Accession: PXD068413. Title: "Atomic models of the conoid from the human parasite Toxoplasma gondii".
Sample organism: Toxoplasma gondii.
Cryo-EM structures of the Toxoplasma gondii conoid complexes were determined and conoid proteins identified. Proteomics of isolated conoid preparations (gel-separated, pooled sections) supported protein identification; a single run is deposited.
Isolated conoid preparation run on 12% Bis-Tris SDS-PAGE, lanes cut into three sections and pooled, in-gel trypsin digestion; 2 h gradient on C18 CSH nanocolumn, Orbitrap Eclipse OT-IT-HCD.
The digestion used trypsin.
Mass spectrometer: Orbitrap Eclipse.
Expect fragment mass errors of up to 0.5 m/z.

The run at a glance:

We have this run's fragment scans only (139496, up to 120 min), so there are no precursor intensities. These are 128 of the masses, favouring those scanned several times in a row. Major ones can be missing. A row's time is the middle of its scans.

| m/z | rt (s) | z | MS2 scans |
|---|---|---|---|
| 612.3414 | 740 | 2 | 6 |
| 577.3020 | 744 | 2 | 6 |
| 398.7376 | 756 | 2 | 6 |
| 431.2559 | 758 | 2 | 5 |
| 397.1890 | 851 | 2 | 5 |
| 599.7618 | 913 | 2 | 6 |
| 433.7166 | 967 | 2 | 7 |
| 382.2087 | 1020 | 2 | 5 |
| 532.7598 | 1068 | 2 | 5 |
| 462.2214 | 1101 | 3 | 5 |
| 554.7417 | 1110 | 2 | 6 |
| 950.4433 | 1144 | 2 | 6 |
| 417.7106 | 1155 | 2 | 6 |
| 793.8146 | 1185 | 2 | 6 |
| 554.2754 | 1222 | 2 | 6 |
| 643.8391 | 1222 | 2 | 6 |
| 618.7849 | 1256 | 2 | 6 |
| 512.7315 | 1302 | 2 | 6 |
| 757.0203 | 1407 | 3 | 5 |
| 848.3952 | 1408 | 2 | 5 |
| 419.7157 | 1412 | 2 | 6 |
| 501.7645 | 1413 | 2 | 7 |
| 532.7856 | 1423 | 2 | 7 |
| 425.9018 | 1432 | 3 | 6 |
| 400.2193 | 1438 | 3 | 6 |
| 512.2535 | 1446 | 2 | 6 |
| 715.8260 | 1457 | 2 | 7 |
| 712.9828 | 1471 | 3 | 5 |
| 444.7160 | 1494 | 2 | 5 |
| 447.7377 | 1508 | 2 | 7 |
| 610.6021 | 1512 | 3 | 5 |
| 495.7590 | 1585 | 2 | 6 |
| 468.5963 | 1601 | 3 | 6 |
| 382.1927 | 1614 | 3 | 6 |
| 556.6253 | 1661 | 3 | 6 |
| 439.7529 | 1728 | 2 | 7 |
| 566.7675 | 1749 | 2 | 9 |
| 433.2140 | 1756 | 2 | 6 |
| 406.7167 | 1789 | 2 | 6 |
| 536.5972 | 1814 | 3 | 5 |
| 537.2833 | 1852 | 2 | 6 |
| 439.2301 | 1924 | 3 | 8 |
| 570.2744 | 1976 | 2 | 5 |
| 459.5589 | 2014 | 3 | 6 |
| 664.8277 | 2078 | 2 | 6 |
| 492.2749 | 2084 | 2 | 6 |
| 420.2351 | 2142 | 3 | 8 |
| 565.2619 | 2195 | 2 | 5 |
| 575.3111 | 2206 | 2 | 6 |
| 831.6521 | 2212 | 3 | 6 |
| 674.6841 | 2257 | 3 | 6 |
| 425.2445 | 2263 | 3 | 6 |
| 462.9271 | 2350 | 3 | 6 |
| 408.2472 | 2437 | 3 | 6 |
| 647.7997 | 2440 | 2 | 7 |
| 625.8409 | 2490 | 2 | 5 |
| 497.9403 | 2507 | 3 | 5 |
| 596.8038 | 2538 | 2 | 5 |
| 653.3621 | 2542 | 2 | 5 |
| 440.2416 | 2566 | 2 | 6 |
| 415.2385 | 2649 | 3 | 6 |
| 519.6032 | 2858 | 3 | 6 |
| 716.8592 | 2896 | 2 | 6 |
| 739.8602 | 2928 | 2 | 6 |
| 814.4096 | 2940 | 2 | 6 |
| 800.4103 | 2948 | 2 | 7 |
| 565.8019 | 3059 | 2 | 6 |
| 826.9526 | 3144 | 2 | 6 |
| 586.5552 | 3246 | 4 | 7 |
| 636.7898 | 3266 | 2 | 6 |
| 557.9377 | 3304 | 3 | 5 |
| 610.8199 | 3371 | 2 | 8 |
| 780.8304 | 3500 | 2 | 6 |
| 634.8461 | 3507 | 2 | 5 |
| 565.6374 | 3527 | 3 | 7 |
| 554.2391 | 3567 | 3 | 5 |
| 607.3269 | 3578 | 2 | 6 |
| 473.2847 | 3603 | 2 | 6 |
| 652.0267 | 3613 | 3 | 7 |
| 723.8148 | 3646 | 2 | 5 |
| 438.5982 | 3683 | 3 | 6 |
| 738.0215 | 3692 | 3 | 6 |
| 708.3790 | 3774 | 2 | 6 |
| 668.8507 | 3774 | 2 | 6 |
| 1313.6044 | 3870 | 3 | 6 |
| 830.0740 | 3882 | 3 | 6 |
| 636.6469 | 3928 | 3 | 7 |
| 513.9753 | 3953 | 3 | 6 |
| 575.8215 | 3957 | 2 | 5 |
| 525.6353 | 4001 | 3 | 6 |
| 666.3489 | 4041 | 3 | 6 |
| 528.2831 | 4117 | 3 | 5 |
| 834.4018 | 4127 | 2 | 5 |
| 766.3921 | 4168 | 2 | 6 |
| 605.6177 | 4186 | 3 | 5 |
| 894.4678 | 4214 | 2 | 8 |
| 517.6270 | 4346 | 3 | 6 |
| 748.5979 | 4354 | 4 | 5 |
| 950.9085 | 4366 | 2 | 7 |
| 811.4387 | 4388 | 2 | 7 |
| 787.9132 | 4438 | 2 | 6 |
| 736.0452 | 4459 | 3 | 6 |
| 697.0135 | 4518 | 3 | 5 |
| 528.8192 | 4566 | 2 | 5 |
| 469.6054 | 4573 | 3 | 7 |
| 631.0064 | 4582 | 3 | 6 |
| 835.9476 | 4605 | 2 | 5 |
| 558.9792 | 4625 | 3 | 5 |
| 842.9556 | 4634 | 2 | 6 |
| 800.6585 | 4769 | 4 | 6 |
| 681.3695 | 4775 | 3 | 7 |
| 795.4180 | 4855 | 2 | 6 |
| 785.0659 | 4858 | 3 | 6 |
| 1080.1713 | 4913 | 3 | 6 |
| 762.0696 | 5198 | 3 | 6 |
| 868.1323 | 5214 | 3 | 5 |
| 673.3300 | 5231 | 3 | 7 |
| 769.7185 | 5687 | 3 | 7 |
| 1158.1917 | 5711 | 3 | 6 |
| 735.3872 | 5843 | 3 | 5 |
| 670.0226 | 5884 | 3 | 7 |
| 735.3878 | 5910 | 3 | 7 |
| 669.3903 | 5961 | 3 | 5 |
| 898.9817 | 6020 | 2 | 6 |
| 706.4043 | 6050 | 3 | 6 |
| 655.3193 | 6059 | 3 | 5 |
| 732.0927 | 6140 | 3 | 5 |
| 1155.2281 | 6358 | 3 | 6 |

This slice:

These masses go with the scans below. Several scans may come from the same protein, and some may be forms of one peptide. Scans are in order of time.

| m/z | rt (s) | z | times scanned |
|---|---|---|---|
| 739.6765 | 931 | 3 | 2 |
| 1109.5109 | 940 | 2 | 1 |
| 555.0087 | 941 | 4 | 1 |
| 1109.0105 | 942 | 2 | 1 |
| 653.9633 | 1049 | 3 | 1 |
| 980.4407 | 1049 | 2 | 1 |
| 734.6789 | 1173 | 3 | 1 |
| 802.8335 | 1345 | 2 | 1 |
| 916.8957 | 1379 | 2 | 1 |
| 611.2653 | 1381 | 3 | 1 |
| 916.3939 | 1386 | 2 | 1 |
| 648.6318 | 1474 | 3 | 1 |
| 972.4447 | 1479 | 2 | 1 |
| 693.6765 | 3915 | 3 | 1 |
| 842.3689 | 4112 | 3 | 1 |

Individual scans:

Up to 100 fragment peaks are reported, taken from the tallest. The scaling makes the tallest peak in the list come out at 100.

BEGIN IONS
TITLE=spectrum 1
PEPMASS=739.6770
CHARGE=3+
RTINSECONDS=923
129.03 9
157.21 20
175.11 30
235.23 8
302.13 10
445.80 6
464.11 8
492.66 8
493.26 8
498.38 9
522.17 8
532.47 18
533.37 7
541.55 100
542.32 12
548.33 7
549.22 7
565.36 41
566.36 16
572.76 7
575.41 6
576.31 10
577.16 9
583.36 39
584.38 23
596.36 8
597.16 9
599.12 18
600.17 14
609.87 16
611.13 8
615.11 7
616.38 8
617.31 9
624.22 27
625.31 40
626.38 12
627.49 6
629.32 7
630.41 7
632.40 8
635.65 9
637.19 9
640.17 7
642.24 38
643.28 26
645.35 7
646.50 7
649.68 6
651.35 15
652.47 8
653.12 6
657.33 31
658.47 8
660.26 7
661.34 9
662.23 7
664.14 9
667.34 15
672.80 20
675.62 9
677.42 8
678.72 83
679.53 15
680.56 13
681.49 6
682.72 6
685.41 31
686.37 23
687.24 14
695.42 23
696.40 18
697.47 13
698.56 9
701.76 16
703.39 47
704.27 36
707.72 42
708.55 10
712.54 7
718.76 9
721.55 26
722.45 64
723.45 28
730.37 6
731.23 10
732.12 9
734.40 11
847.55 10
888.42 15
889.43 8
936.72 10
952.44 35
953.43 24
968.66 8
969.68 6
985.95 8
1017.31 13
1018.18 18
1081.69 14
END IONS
Top candidate: AIPGM[Oxidation]YNEEDPHADEKKEK - high
Source protein: Alpha-1,4 glucan phosphorylase (TGME49_310670, S8EYF4)
Labelled peaks:
- y5, 661.34
- y7, 847.55
- y9, 1081.69
- y9 2+, 541.55
- y10 2+, 599.12
- y16 2+, 968.66
- y17 2+, 1017.31
- y17 3+, 678.72
- b11 2+, 617.31
- b13 2+, 721.55
- y1-H2O, 129.03
- a2, 157.21
- y4 or y9-H2O 2+, 532.47

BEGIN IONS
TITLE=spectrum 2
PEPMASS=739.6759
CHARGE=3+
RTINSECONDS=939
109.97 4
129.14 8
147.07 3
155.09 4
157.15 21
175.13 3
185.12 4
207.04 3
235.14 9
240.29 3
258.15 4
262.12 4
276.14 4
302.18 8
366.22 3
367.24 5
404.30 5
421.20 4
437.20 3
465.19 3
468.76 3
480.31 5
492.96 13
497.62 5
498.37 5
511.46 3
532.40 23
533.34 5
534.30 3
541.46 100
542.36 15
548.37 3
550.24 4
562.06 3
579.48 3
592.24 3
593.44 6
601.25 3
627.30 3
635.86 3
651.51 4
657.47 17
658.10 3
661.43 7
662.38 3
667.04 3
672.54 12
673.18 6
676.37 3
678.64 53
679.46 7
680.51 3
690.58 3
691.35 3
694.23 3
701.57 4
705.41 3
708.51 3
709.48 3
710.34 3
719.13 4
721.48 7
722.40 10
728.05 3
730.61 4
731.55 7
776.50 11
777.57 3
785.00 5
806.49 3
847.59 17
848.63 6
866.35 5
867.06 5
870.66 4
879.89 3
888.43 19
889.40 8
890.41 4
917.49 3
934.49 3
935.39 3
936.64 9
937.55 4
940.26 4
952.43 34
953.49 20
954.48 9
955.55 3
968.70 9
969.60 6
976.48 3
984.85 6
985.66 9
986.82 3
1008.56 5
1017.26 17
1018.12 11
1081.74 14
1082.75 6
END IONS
Same precursor as scan 1 and at about the same time. The peaks in common include scan 1's y5, y7, y9, y9 2+, y16 2+, y17 2+ and y17 3+.
Top candidate: AIPGM[Oxidation]YNEEDPHADEKKEK - very high
Source protein: Alpha-1,4 glucan phosphorylase (TGME49_310670, S8EYF4)
Labelled peaks:
- y3, 404.30
- y4, 532.40
- y5, 661.43
- y6, 776.50
- y7, 847.59
- y8 2+, 492.96
- y9, 1081.74
- y9 2+, 541.46
- y16 2+, 968.70
- y17 2+, 1017.26
- y17 3+, 678.64
- b2, 185.12
- a2, 157.15
- y4 M+1, 533.34
- y5 M+1, 662.38
- y6 M+1, 777.57
- y7 M+1, 848.63
- y9 M+1, 1082.75

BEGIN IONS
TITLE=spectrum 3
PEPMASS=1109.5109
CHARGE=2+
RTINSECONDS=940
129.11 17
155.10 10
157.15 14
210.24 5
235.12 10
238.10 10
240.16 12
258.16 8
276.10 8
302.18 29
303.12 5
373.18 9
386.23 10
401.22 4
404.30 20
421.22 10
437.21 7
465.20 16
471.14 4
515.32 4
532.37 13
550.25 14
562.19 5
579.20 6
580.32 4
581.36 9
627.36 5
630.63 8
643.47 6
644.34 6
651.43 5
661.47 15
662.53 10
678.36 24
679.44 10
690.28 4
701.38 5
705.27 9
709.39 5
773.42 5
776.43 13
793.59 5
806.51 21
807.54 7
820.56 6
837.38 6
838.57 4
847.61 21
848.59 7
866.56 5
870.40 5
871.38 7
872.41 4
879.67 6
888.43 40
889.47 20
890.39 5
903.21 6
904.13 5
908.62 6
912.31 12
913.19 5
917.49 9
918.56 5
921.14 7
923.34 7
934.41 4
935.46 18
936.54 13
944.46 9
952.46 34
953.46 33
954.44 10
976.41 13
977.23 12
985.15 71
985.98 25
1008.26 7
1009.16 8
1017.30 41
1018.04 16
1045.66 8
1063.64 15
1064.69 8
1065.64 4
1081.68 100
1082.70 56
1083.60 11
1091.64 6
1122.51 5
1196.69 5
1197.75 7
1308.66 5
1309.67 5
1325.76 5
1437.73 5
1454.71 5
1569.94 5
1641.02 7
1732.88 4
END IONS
Top candidate: AIPGM[Oxidation]YNEEDPHADEKKEK picked at isotope +1 - high
Source protein: Alpha-1,4 glucan phosphorylase (TGME49_310670, S8EYF4)
Labelled peaks:
- y2, 276.10
- y3, 404.30
- y4, 532.37
- y5, 661.47
- y6, 776.43
- y7, 847.61
- y9, 1081.68
- y10, 1196.69
- y11, 1325.76
- y12, 1454.71
- y14 2+, 866.56
- y17 2+, 1017.30
- y1-H2O, 129.11
- y2-H2O, 258.16
- y3-H2O, 386.23
- y4-NH3, 515.32
- y5-H2O, 643.47
- y9-H2O, 1063.64
- y11-NH3, 1308.66
- y12-NH3, 1437.73
- a2, 157.15
- y7 M+1, 848.59
- y9-H2O M+1, 1064.69
- y9 M+1, 1082.70
- y11-NH3 M+1, 1309.67

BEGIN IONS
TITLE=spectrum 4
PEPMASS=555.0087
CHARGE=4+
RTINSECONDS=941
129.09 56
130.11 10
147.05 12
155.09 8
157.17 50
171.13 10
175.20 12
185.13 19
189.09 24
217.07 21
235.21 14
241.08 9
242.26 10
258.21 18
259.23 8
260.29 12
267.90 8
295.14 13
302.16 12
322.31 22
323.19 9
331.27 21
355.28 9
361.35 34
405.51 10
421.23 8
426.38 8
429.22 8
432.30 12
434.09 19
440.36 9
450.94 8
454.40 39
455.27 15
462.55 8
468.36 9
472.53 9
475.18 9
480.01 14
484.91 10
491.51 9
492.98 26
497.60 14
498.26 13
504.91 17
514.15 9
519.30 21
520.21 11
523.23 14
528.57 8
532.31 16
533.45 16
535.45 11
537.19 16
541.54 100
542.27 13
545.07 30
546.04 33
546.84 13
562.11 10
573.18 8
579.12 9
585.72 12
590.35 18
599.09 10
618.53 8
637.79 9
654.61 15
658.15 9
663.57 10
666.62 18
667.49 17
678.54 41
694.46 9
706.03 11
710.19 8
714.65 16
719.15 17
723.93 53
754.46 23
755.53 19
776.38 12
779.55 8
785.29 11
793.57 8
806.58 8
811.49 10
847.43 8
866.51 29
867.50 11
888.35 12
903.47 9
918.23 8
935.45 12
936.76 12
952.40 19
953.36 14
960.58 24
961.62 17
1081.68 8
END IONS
Same neutral mass as scan 2, at another charge and at about the same time. Shared peaks include scan 2's b2, y4, y6, y7, y9, y9 2+ and y17 3+.
Top candidate: AIPGM[Oxidation]YNEEDPHADEKKEK - very high
Source protein: Alpha-1,4 glucan phosphorylase (TGME49_310670, S8EYF4)
Labelled peaks:
- y1, 147.05
- y4, 532.31
- y6, 776.38
- y7, 847.43
- y9, 1081.68
- y9 2+, 541.54
- y9 3+, 361.35
- y10 2+, 599.09
- y11 2+, 663.57
- y14 2+, 866.51
- y17 3+, 678.54
- b2, 185.13
- y1-H2O, 129.09
- a2, 157.17

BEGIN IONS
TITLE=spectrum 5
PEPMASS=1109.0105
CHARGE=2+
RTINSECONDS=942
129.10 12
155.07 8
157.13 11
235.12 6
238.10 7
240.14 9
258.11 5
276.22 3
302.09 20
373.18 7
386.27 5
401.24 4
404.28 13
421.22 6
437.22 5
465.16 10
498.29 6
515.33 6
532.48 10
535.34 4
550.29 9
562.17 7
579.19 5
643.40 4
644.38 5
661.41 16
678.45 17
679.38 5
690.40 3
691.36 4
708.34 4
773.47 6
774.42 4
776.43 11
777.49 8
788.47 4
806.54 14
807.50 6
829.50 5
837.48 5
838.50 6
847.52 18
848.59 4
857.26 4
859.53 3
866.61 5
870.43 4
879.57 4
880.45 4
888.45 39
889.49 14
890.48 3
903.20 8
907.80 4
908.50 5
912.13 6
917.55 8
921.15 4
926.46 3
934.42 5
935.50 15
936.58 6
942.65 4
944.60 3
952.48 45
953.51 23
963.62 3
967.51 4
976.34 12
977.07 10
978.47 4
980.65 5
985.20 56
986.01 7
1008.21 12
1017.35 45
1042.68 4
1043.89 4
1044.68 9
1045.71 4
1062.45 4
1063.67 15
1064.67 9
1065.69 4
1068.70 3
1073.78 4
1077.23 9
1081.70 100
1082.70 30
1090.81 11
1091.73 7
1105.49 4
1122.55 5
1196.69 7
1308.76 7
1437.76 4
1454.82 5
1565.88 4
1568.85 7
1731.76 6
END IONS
Same neutral mass as scan 2, in a different charge state and at about the same time. Shared peaks include scan 2's y3, y4, y5, y6, y7, y9 and y17 2+.
Top candidate: AIPGM[Oxidation]YNEEDPHADEKKEK - very high
Source protein: Alpha-1,4 glucan phosphorylase (TGME49_310670, S8EYF4)
Labelled peaks:
- y2, 276.22
- y3, 404.28
- y4, 532.48
- y5, 661.41
- y6, 776.43
- y7, 847.52
- y9, 1081.70
- y10, 1196.69
- y12, 1454.82
- y13, 1568.85
- y14, 1731.76
- y14 2+, 866.61
- y17 2+, 1017.35
- y1-H2O, 129.10
- y2-H2O, 258.11
- y3-H2O, 386.27
- y4-NH3, 515.33
- y5-H2O, 643.40
- y5-NH3, 644.38
- y7-H2O, 829.50
- y8-NH3, 967.51
- y9-H2O, 1063.67
- y12-NH3, 1437.76
- y17-H2O 2+, 1008.21
- a2, 157.13
- y7 M+1, 848.59
- y9-H2O M+1, 1064.67
- y9 M+1, 1082.70

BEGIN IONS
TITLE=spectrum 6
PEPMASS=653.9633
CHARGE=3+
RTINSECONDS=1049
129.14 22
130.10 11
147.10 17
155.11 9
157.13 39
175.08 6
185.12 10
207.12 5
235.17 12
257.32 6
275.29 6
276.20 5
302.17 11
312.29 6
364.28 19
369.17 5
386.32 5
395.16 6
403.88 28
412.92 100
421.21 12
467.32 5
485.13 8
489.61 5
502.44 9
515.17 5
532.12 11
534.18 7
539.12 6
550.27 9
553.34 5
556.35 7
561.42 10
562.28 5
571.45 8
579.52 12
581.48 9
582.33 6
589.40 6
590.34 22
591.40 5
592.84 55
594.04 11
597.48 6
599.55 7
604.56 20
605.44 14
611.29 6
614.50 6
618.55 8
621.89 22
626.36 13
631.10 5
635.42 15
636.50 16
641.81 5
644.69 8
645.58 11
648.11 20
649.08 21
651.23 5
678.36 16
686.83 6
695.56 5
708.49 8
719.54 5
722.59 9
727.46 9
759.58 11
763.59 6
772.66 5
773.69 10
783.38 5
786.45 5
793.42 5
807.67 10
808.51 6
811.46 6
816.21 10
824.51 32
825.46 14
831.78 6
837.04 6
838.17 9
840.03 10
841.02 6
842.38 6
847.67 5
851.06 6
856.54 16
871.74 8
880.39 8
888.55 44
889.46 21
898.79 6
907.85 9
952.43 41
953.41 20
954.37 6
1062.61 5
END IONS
Relative to scan 4, this peptide measures about 257.14 Da lighter. Recurring here: scan 4's b2 and y1. Shifted by that mass, divided by the ion's charge: that scan's y4 to 275.29 (y2 here), y7 to 590.34 (y5 here), y9 to 824.51 (y7 here), y9 2+ to 412.92 (y7 2+ here), y17 3+ to 592.84 (y15 3+ here).
Top candidate: AIPGM[Oxidation]YNEEDPHADEKK - very high
Source protein: Alpha-1,4 glucan phosphorylase (TGME49_310670, S8EYF4)
Labelled peaks:
- y1, 147.10
- y2, 275.29
- y5, 590.34
- y6, 727.46
- y6 2+, 364.28
- y7, 824.51
- y7 2+, 412.92
- y13 2+, 811.46
- y14 2+, 840.03
- y15 2+, 888.55
- y15 3+, 592.84
- b2, 185.12
- b16 2+, 907.85
- y1-H2O, 129.14
- y3-H2O, 386.32
- a2, 157.13
- y5 M+1, 591.40
- y7 M+1, 825.46

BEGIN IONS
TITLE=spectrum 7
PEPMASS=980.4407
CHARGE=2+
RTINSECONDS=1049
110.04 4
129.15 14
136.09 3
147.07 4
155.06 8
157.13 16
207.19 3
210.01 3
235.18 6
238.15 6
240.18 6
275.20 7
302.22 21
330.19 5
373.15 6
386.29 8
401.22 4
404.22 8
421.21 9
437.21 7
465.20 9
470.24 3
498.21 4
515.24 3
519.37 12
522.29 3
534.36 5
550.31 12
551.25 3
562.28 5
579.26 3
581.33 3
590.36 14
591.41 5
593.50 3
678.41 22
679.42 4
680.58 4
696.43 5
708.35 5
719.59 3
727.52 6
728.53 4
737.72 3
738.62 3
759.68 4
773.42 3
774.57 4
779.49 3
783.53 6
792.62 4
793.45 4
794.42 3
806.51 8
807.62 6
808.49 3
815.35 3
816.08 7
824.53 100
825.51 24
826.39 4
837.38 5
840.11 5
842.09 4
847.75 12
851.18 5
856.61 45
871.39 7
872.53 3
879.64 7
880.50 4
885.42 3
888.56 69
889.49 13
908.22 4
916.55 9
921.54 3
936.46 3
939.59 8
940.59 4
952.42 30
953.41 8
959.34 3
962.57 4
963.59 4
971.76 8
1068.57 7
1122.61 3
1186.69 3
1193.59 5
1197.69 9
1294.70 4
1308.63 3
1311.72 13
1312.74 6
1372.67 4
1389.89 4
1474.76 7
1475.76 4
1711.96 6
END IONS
Same neutral mass as scan 6, at another charge and at about the same time. Recurring here: scan 6's y1, y2, y5, y6, y7 and y15 2+.
Top candidate: AIPGM[Oxidation]YNEEDPHADEKK - very high
Source protein: Alpha-1,4 glucan phosphorylase (TGME49_310670, S8EYF4)
Labelled peaks:
- y1, 147.07
- y2, 275.20
- y3, 404.22
- y4, 519.37
- y5, 590.36
- y6, 727.52
- y7, 824.53
- y8, 939.59
- y9, 1068.57
- y10, 1197.69
- y11, 1311.72
- y12, 1474.76
- y15 2+, 888.56
- y1-H2O, 129.15
- y3-H2O, 386.29
- y7-H2O, 806.51
- y8-H2O, 921.54
- y11-NH3, 1294.70
- a2, 157.13
- imm Y, 136.09
- y5 M+1, 591.41
- y6 M+1, 728.53
- y7 M+1, 825.51
- y8 M+1, 940.59
- y11 M+1, 1312.74
- y12 M+1, 1475.76

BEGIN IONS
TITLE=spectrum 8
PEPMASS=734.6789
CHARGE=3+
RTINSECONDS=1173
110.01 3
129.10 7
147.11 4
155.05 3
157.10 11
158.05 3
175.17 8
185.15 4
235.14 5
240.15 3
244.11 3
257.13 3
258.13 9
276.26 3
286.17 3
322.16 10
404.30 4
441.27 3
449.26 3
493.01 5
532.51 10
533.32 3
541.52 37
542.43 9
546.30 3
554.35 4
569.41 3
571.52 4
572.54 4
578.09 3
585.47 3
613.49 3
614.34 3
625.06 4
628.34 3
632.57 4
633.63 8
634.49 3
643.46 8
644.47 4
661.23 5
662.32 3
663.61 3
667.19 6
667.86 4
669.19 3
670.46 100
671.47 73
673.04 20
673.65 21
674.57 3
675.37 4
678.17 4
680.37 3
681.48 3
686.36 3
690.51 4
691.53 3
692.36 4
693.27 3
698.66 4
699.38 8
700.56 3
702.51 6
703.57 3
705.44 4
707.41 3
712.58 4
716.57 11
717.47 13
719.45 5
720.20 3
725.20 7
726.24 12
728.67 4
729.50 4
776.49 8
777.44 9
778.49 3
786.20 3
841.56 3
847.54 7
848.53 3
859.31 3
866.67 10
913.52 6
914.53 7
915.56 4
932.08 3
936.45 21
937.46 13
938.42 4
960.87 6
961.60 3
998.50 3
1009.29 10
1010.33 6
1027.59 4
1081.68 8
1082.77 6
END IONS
Top candidate: AIPGMYNEEDPHADEKKEK picked at isotope +1 - very high
Source protein: Alpha-1,4 glucan phosphorylase (TGME49_310670, S8EYF4)
Labelled peaks:
- y2, 276.26
- y3, 404.30
- y4, 532.51
- y6, 776.49
- y7, 847.54
- y9, 1081.68
- y9 2+, 541.52
- y14 2+, 866.67
- y17 2+, 1009.29
- y17 3+, 673.04
- b2, 185.15
- y5-H2O, 643.46
- y4 M+1, 533.32
- y9 M+1, 1082.77

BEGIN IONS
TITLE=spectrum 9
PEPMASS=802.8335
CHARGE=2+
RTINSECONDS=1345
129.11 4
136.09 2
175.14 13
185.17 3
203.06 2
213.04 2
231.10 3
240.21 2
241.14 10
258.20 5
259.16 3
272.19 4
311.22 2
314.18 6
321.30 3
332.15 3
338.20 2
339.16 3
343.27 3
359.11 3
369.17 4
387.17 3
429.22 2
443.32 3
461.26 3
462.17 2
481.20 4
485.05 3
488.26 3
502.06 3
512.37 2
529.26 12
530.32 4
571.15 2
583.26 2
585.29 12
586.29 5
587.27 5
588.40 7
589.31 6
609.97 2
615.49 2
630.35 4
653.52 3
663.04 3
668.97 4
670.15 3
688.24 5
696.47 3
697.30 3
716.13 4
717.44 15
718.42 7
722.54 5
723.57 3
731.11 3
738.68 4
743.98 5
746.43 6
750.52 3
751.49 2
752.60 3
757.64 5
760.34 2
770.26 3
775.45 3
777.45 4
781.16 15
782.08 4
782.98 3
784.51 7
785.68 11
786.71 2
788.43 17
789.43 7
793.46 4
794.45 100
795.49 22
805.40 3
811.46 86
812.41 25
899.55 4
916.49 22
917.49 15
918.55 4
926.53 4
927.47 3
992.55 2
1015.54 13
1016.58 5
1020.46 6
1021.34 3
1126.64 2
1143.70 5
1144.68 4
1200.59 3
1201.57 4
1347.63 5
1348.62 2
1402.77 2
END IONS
Top candidate: TRFNC[Carbamidomethyl]DPESC[Carbamidomethyl]YR - very high
Source protein: Alpha-1,4 glucan phosphorylase (TGME49_310670, S8EYF4)
Labelled peaks:
- y1, 175.14
- y2, 338.20
- y4, 585.29
- y6, 811.46
- y10, 1347.63
- b2, 258.20
- b8, 1020.46
- y3-NH3, 481.20
- y5-NH3, 697.30
- y6-H2O, 793.46
- b2-H2O, 240.21
- b2-NH3, 241.14
- b3-H2O, 387.17
- imm Y, 136.09
- y4 M+1, 586.29
- y6 M+1, 812.41
- b8 M+1, 1021.34
- y10 M+1, 1348.62

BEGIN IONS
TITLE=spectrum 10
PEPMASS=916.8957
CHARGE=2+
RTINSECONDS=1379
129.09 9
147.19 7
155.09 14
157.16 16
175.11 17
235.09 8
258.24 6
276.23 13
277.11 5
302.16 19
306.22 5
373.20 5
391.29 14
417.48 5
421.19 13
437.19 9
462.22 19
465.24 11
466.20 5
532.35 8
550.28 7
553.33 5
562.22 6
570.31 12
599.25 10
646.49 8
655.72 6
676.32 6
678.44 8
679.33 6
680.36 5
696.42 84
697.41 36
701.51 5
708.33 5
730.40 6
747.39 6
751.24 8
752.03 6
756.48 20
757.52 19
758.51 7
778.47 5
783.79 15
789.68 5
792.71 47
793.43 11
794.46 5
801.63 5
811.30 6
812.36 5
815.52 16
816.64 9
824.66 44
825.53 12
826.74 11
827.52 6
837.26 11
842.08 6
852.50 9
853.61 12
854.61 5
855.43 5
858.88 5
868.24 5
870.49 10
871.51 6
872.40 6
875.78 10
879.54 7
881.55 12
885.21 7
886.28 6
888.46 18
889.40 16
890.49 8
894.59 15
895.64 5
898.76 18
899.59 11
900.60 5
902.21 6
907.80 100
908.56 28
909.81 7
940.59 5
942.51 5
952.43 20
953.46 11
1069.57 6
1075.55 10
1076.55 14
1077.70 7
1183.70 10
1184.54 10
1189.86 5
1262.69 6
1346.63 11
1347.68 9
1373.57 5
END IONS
Top candidate: AIPGM[Oxidation]YNEEDPHADEK picked at isotope +1 - very high
Source protein: Alpha-1,4 glucan phosphorylase (TGME49_310670, S8EYF4)
Labelled peaks:
- y1, 147.19
- y2, 276.23
- y3, 391.29
- y4, 462.22
- y5, 599.25
- y6, 696.42
- y7, 811.30
- y8, 940.59
- y9, 1069.57
- y10, 1183.70
- y11, 1346.63
- y12 2+, 747.39
- y14 2+, 824.66
- y1-H2O, 129.09
- y2-H2O, 258.24
- y3-H2O, 373.20
- y6-H2O, 678.44
- y7-H2O, 793.43
- a2, 157.16
- precursor-H2O 2+, 907.80
- y6 M+1, 697.41
- y11 M+1, 1347.68

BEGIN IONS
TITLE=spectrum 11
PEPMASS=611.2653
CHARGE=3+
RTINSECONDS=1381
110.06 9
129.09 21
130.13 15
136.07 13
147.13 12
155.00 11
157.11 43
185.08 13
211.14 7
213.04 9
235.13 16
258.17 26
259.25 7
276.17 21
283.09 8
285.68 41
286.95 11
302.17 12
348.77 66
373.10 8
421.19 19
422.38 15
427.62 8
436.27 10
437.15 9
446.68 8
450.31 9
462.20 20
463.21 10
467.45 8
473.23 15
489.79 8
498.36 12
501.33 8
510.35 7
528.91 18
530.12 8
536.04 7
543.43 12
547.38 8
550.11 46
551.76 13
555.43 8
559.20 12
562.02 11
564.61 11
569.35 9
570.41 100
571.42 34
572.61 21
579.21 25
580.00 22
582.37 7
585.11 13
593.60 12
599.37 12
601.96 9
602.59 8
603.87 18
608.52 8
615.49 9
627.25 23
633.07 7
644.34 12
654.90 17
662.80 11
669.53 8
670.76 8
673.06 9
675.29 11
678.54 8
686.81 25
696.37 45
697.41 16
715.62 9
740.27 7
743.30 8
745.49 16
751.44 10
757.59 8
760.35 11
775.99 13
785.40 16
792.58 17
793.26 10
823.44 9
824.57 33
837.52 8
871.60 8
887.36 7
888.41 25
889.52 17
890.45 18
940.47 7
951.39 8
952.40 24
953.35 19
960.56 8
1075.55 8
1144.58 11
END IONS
Compared with scan 7, the neutral mass is about 128.09 Da lighter. Shared peaks include that scan's y1. Moved by the same mass: scan 7's y3 to 276.17 (y2 here), y5 to 462.20 (y4 here), y6 to 599.37 (y5 here), y7 to 696.37 (y6 here), y9 to 940.47 (y8 here).
Top candidate: AIPGM[Oxidation]YNEEDPHADEK - very high
Source protein: Alpha-1,4 glucan phosphorylase (TGME49_310670, S8EYF4)
Labelled peaks:
- y1, 147.13
- y2, 276.17
- y4, 462.20
- y5, 599.37
- y6, 696.37
- y6 2+, 348.77
- y8, 940.47
- y13 2+, 775.99
- y14 2+, 824.57
- y14 3+, 550.11
- b2, 185.08
- b8 2+, 446.68
- y1-H2O, 129.09
- y2-H2O, 258.17
- y5-NH3, 582.37
- a2, 157.11
- imm H, 110.06
- imm Y, 136.07
- y6 M+1, 697.41

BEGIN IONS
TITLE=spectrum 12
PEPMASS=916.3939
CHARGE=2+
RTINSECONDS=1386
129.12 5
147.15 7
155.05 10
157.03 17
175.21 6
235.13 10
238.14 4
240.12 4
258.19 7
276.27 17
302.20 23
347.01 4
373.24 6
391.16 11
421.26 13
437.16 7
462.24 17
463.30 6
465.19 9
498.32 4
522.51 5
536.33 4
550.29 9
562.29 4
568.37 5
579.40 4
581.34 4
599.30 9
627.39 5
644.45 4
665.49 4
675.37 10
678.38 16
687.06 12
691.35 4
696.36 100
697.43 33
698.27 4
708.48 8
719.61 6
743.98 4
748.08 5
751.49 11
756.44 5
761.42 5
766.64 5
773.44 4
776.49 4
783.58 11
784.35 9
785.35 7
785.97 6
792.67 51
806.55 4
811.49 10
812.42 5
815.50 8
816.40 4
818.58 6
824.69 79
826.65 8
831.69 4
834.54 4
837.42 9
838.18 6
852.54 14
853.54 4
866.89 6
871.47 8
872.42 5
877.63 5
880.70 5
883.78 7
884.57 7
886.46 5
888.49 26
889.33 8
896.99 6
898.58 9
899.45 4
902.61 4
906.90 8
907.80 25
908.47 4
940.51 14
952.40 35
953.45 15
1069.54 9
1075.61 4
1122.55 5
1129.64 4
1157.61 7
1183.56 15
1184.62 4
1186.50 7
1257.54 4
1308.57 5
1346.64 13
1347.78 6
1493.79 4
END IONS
The same neutral mass as scan 11, in a different charge state and at about the same time. Shared peaks include scan 11's y1, y2, y4, y5, y6, y8 and y14 2+.
Top candidate: AIPGM[Oxidation]YNEEDPHADEK - very high
Source protein: Alpha-1,4 glucan phosphorylase (TGME49_310670, S8EYF4)
Labelled peaks:
- y1, 147.15
- y2, 276.27
- y3, 391.16
- y4, 462.24
- y5, 599.30
- y6, 696.36
- y7, 811.49
- y8, 940.51
- y9, 1069.54
- y10, 1183.56
- y11, 1346.64
- y12, 1493.79
- y14 2+, 824.69
- y1-H2O, 129.12
- y2-H2O, 258.19
- y3-H2O, 373.24
- y5-H2O, 581.34
- y6-H2O, 678.38
- precursor-H2O 2+, 907.80
- y4 M+1, 463.30
- y6 M+1, 697.43
- y7 M+1, 812.42
- y10 M+1, 1184.62
- y11 M+1, 1347.78

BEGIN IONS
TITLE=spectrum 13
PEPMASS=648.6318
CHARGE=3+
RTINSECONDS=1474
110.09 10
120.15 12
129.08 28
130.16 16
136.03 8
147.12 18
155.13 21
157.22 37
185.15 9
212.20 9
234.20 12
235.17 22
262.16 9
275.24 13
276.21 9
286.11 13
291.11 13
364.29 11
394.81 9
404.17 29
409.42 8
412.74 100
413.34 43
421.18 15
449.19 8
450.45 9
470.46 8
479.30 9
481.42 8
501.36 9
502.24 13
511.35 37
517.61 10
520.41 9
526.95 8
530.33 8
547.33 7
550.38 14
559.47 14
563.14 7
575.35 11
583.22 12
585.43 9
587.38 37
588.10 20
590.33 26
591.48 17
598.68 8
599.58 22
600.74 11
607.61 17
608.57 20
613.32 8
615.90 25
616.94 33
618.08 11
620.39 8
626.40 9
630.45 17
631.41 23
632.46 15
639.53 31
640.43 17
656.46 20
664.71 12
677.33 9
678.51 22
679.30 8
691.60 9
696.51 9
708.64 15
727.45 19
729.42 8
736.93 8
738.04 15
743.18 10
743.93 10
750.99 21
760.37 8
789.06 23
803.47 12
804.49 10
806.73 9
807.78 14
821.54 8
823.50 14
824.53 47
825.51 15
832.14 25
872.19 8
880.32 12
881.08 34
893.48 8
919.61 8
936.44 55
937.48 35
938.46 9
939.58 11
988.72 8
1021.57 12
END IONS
Relative to scan 7, the neutral mass is about 15.99 Da lighter. The peaks in common include scan 7's y1, y2, y3, y5, y6, y7 and y8. Moved by the same mass, divided by the ion's charge: scan 7's y15 2+ to 880.32.
Top candidate: AIPGMYNEEDPHADEKK - very high
Source protein: Alpha-1,4 glucan phosphorylase (TGME49_310670, S8EYF4)
Labelled peaks:
- y1, 147.12
- y2, 275.24
- y3, 404.17
- y5, 590.33
- y6, 727.45
- y7, 824.53
- y7 2+, 412.74
- y8, 939.58
- y10 2+, 599.58
- y11 2+, 656.46
- y12 2+, 738.04
- y13 2+, 803.47
- y14 2+, 832.14
- y15 2+, 880.32
- y15 3+, 587.38
- b2, 185.15
- a2, 157.22
- imm H, 110.09
- imm Y, 136.03
- y7 M+1, 825.51

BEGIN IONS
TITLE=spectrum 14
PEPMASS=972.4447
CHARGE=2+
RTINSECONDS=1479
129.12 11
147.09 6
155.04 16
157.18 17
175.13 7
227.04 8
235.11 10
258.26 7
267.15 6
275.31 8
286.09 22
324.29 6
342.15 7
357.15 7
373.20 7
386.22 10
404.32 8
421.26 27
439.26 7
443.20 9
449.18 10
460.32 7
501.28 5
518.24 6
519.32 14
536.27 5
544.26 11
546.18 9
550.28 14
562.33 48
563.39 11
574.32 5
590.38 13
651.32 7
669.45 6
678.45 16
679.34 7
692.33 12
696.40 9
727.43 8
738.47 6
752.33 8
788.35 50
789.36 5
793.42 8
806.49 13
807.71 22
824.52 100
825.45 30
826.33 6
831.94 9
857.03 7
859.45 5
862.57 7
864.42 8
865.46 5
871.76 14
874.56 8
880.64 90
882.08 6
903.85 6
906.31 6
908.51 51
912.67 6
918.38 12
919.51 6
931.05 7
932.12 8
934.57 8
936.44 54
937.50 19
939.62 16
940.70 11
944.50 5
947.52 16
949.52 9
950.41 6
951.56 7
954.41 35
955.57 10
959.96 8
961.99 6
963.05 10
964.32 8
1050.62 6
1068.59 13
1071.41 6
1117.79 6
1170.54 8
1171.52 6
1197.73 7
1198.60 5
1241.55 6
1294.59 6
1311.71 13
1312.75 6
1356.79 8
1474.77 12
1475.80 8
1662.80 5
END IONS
Same neutral mass as scan 13, at another charge and at about the same time. Recurring here: that scan's y2, y3, y5, y6, y7, y8, y14 2+ and y15 2+.
Top candidate: AIPGMYNEEDPHADEKK - very high
Source protein: Alpha-1,4 glucan phosphorylase (TGME49_310670, S8EYF4)
Labelled peaks:
- y1, 147.09
- y2, 275.31
- y3, 404.32
- y4, 519.32
- y5, 590.38
- y6, 727.43
- y7, 824.52
- y8, 939.62
- y9, 1068.59
- y10, 1197.73
- y11, 1311.71
- y12, 1474.77
- y14, 1662.80
- y14 2+, 831.94
- y15 2+, 880.64
- y1-H2O, 129.12
- y2-NH3, 258.26
- y4-H2O, 501.28
- y7-H2O, 806.49
- y9-H2O, 1050.62
- y11-NH3, 1294.59
- b8-NH3, 859.45
- a2, 157.18
- y7 M+1, 825.45
- y8 M+1, 940.70
- y10 M+1, 1198.60
- y11 M+1, 1312.75
- y12 M+1, 1475.80

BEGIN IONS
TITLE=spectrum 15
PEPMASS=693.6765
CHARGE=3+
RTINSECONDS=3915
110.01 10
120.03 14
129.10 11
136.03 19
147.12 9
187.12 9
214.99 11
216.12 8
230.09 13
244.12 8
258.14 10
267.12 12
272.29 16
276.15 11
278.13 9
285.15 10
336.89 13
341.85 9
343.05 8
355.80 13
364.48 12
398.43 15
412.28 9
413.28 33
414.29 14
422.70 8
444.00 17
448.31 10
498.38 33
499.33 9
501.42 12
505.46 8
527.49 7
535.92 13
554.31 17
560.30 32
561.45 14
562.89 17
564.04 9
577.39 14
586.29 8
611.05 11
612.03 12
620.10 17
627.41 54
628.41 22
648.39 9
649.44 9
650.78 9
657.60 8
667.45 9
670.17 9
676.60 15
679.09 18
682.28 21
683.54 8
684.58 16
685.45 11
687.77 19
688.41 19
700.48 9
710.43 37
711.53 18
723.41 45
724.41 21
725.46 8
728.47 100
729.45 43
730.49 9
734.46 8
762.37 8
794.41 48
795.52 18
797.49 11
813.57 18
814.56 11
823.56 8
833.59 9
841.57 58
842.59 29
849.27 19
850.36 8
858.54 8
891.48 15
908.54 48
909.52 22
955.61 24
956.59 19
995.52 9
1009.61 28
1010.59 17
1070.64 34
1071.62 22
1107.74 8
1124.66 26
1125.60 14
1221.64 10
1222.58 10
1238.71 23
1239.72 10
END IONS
Top candidate: DRLIETLNDTNAYFHEK - very high
Source protein: Alpha-1,4 glucan phosphorylase (TGME49_310670, S8EYF4)
Labelled peaks:
- y1, 147.12
- y2, 276.15
- y3, 413.28
- y4, 560.30
- y5, 723.41
- y6, 794.41
- y7, 908.54
- y8, 1009.61
- y8 2+, 505.46
- y9, 1124.66
- y9 2+, 562.89
- y10, 1238.71
- y10 2+, 620.10
- y11 2+, 676.60
- b2, 272.29
- b4, 498.38
- b5, 627.41
- b6, 728.47
- b7, 841.57
- b8, 955.61
- b9, 1070.64
- b9 2+, 535.92
- b10 2+, 586.29
- b12 2+, 679.09
- y7-NH3, 891.48
- y10-NH3, 1221.64
- b6-H2O, 710.43
- b7-H2O, 823.56
- b10-H2O 2+, 577.39
- a2, 244.12
- a6, 700.48
- a7, 813.57
- precursor-H2O 3+, 687.77
- imm H, 110.01
- imm F, 120.03
- imm Y, 136.03
- b4 M+1, 499.33
- y4 M+1, 561.45
- b5 M+1, 628.41
- b6-H2O M+1, 711.53
- y5 M+1, 724.41
- b6 M+1, 729.45
- y6 M+1, 795.52
- b7 M+1, 842.59
- y7 M+1, 909.52
- b8 M+1, 956.59
- y8 M+1, 1010.59
- b9 M+1, 1071.62
- y9 M+1, 1125.60
- y10-NH3 M+1, 1222.58
- y10 M+1, 1239.72

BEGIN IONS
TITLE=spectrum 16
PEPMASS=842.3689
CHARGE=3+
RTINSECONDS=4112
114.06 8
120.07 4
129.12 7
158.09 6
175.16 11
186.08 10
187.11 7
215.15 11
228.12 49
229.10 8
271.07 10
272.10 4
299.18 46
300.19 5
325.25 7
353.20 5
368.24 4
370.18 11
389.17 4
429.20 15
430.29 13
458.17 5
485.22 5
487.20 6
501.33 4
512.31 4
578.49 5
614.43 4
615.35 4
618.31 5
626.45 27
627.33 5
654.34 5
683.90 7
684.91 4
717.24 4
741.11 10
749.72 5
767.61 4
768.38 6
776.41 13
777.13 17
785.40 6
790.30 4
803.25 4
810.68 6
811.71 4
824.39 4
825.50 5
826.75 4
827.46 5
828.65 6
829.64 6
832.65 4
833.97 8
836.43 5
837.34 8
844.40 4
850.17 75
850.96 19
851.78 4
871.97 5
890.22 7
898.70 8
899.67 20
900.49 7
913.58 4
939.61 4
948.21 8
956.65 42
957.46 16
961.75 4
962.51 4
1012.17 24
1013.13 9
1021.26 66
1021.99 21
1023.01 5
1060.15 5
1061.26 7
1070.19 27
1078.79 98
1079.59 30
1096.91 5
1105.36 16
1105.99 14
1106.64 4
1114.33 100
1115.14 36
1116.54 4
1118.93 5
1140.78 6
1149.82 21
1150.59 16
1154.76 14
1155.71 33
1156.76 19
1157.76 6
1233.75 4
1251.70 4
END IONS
Top candidate: [Acetyl]-ANAADENVFANDSSYHWEMRR - very high
Source protein: Alpha-1,4 glucan phosphorylase (TGME49_310670, S8EYF4)
Labelled peaks:
- y1, 175.16
- y9, 1251.70
- y9 2+, 626.45
- y10 2+, 683.90
- y11 2+, 741.11
- y12 2+, 776.41
- y13 2+, 850.17
- y14 2+, 899.67
- y15 2+, 956.65
- y16 2+, 1021.26
- y17 2+, 1078.79
- y18 2+, 1114.33
- y19 2+, 1149.82
- b1, 114.06
- b2, 228.12
- b3, 299.18
- b4, 370.18
- b5, 485.22
- b6, 614.43
- b8, 827.46
- y16-H2O 2+, 1012.17
- b4-NH3, 353.20
- a3, 271.07
- imm F, 120.07

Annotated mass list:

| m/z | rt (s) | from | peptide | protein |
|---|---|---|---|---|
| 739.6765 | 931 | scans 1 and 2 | AIPGM[Oxidation]YNEEDPHADEKKEK | Alpha-1,4 glucan phosphorylase (S8EYF4) |
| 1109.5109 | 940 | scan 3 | AIPGM[Oxidation]YNEEDPHADEKKEK picked at isotope +1 | Alpha-1,4 glucan phosphorylase (S8EYF4) |
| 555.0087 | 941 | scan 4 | AIPGM[Oxidation]YNEEDPHADEKKEK | Alpha-1,4 glucan phosphorylase (S8EYF4) |
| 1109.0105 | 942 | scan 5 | AIPGM[Oxidation]YNEEDPHADEKKEK | Alpha-1,4 glucan phosphorylase (S8EYF4) |
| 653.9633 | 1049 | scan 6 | AIPGM[Oxidation]YNEEDPHADEKK | Alpha-1,4 glucan phosphorylase (S8EYF4) |
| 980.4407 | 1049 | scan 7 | AIPGM[Oxidation]YNEEDPHADEKK | Alpha-1,4 glucan phosphorylase (S8EYF4) |
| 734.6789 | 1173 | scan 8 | AIPGMYNEEDPHADEKKEK picked at isotope +1 | Alpha-1,4 glucan phosphorylase (S8EYF4) |
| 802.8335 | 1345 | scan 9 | TRFNC[Carbamidomethyl]DPESC[Carbamidomethyl]YR | Alpha-1,4 glucan phosphorylase (S8EYF4) |
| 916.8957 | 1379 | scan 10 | AIPGM[Oxidation]YNEEDPHADEK picked at isotope +1 | Alpha-1,4 glucan phosphorylase (S8EYF4) |
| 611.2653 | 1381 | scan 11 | AIPGM[Oxidation]YNEEDPHADEK | Alpha-1,4 glucan phosphorylase (S8EYF4) |
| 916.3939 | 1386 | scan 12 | AIPGM[Oxidation]YNEEDPHADEK | Alpha-1,4 glucan phosphorylase (S8EYF4) |
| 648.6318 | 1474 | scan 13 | AIPGMYNEEDPHADEKK | Alpha-1,4 glucan phosphorylase (S8EYF4) |
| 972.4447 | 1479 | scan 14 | AIPGMYNEEDPHADEKK | Alpha-1,4 glucan phosphorylase (S8EYF4) |
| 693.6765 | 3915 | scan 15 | DRLIETLNDTNAYFHEK | Alpha-1,4 glucan phosphorylase (S8EYF4) |
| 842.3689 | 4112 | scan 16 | [Acetyl]-ANAADENVFANDSSYHWEMRR | Alpha-1,4 glucan phosphorylase (S8EYF4) |

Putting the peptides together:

- Scans 1, 2, 3, 4, 5, 6, 7, 8, 9, 10, 11, 12, 13, 14, 15 and 16: 6 peptides of Alpha-1,4 glucan phosphorylase (TGME49_310670, S8EYF4). These scans cover residues 2-22, 36-54, 85-96 and 104-120 of its 913 residues.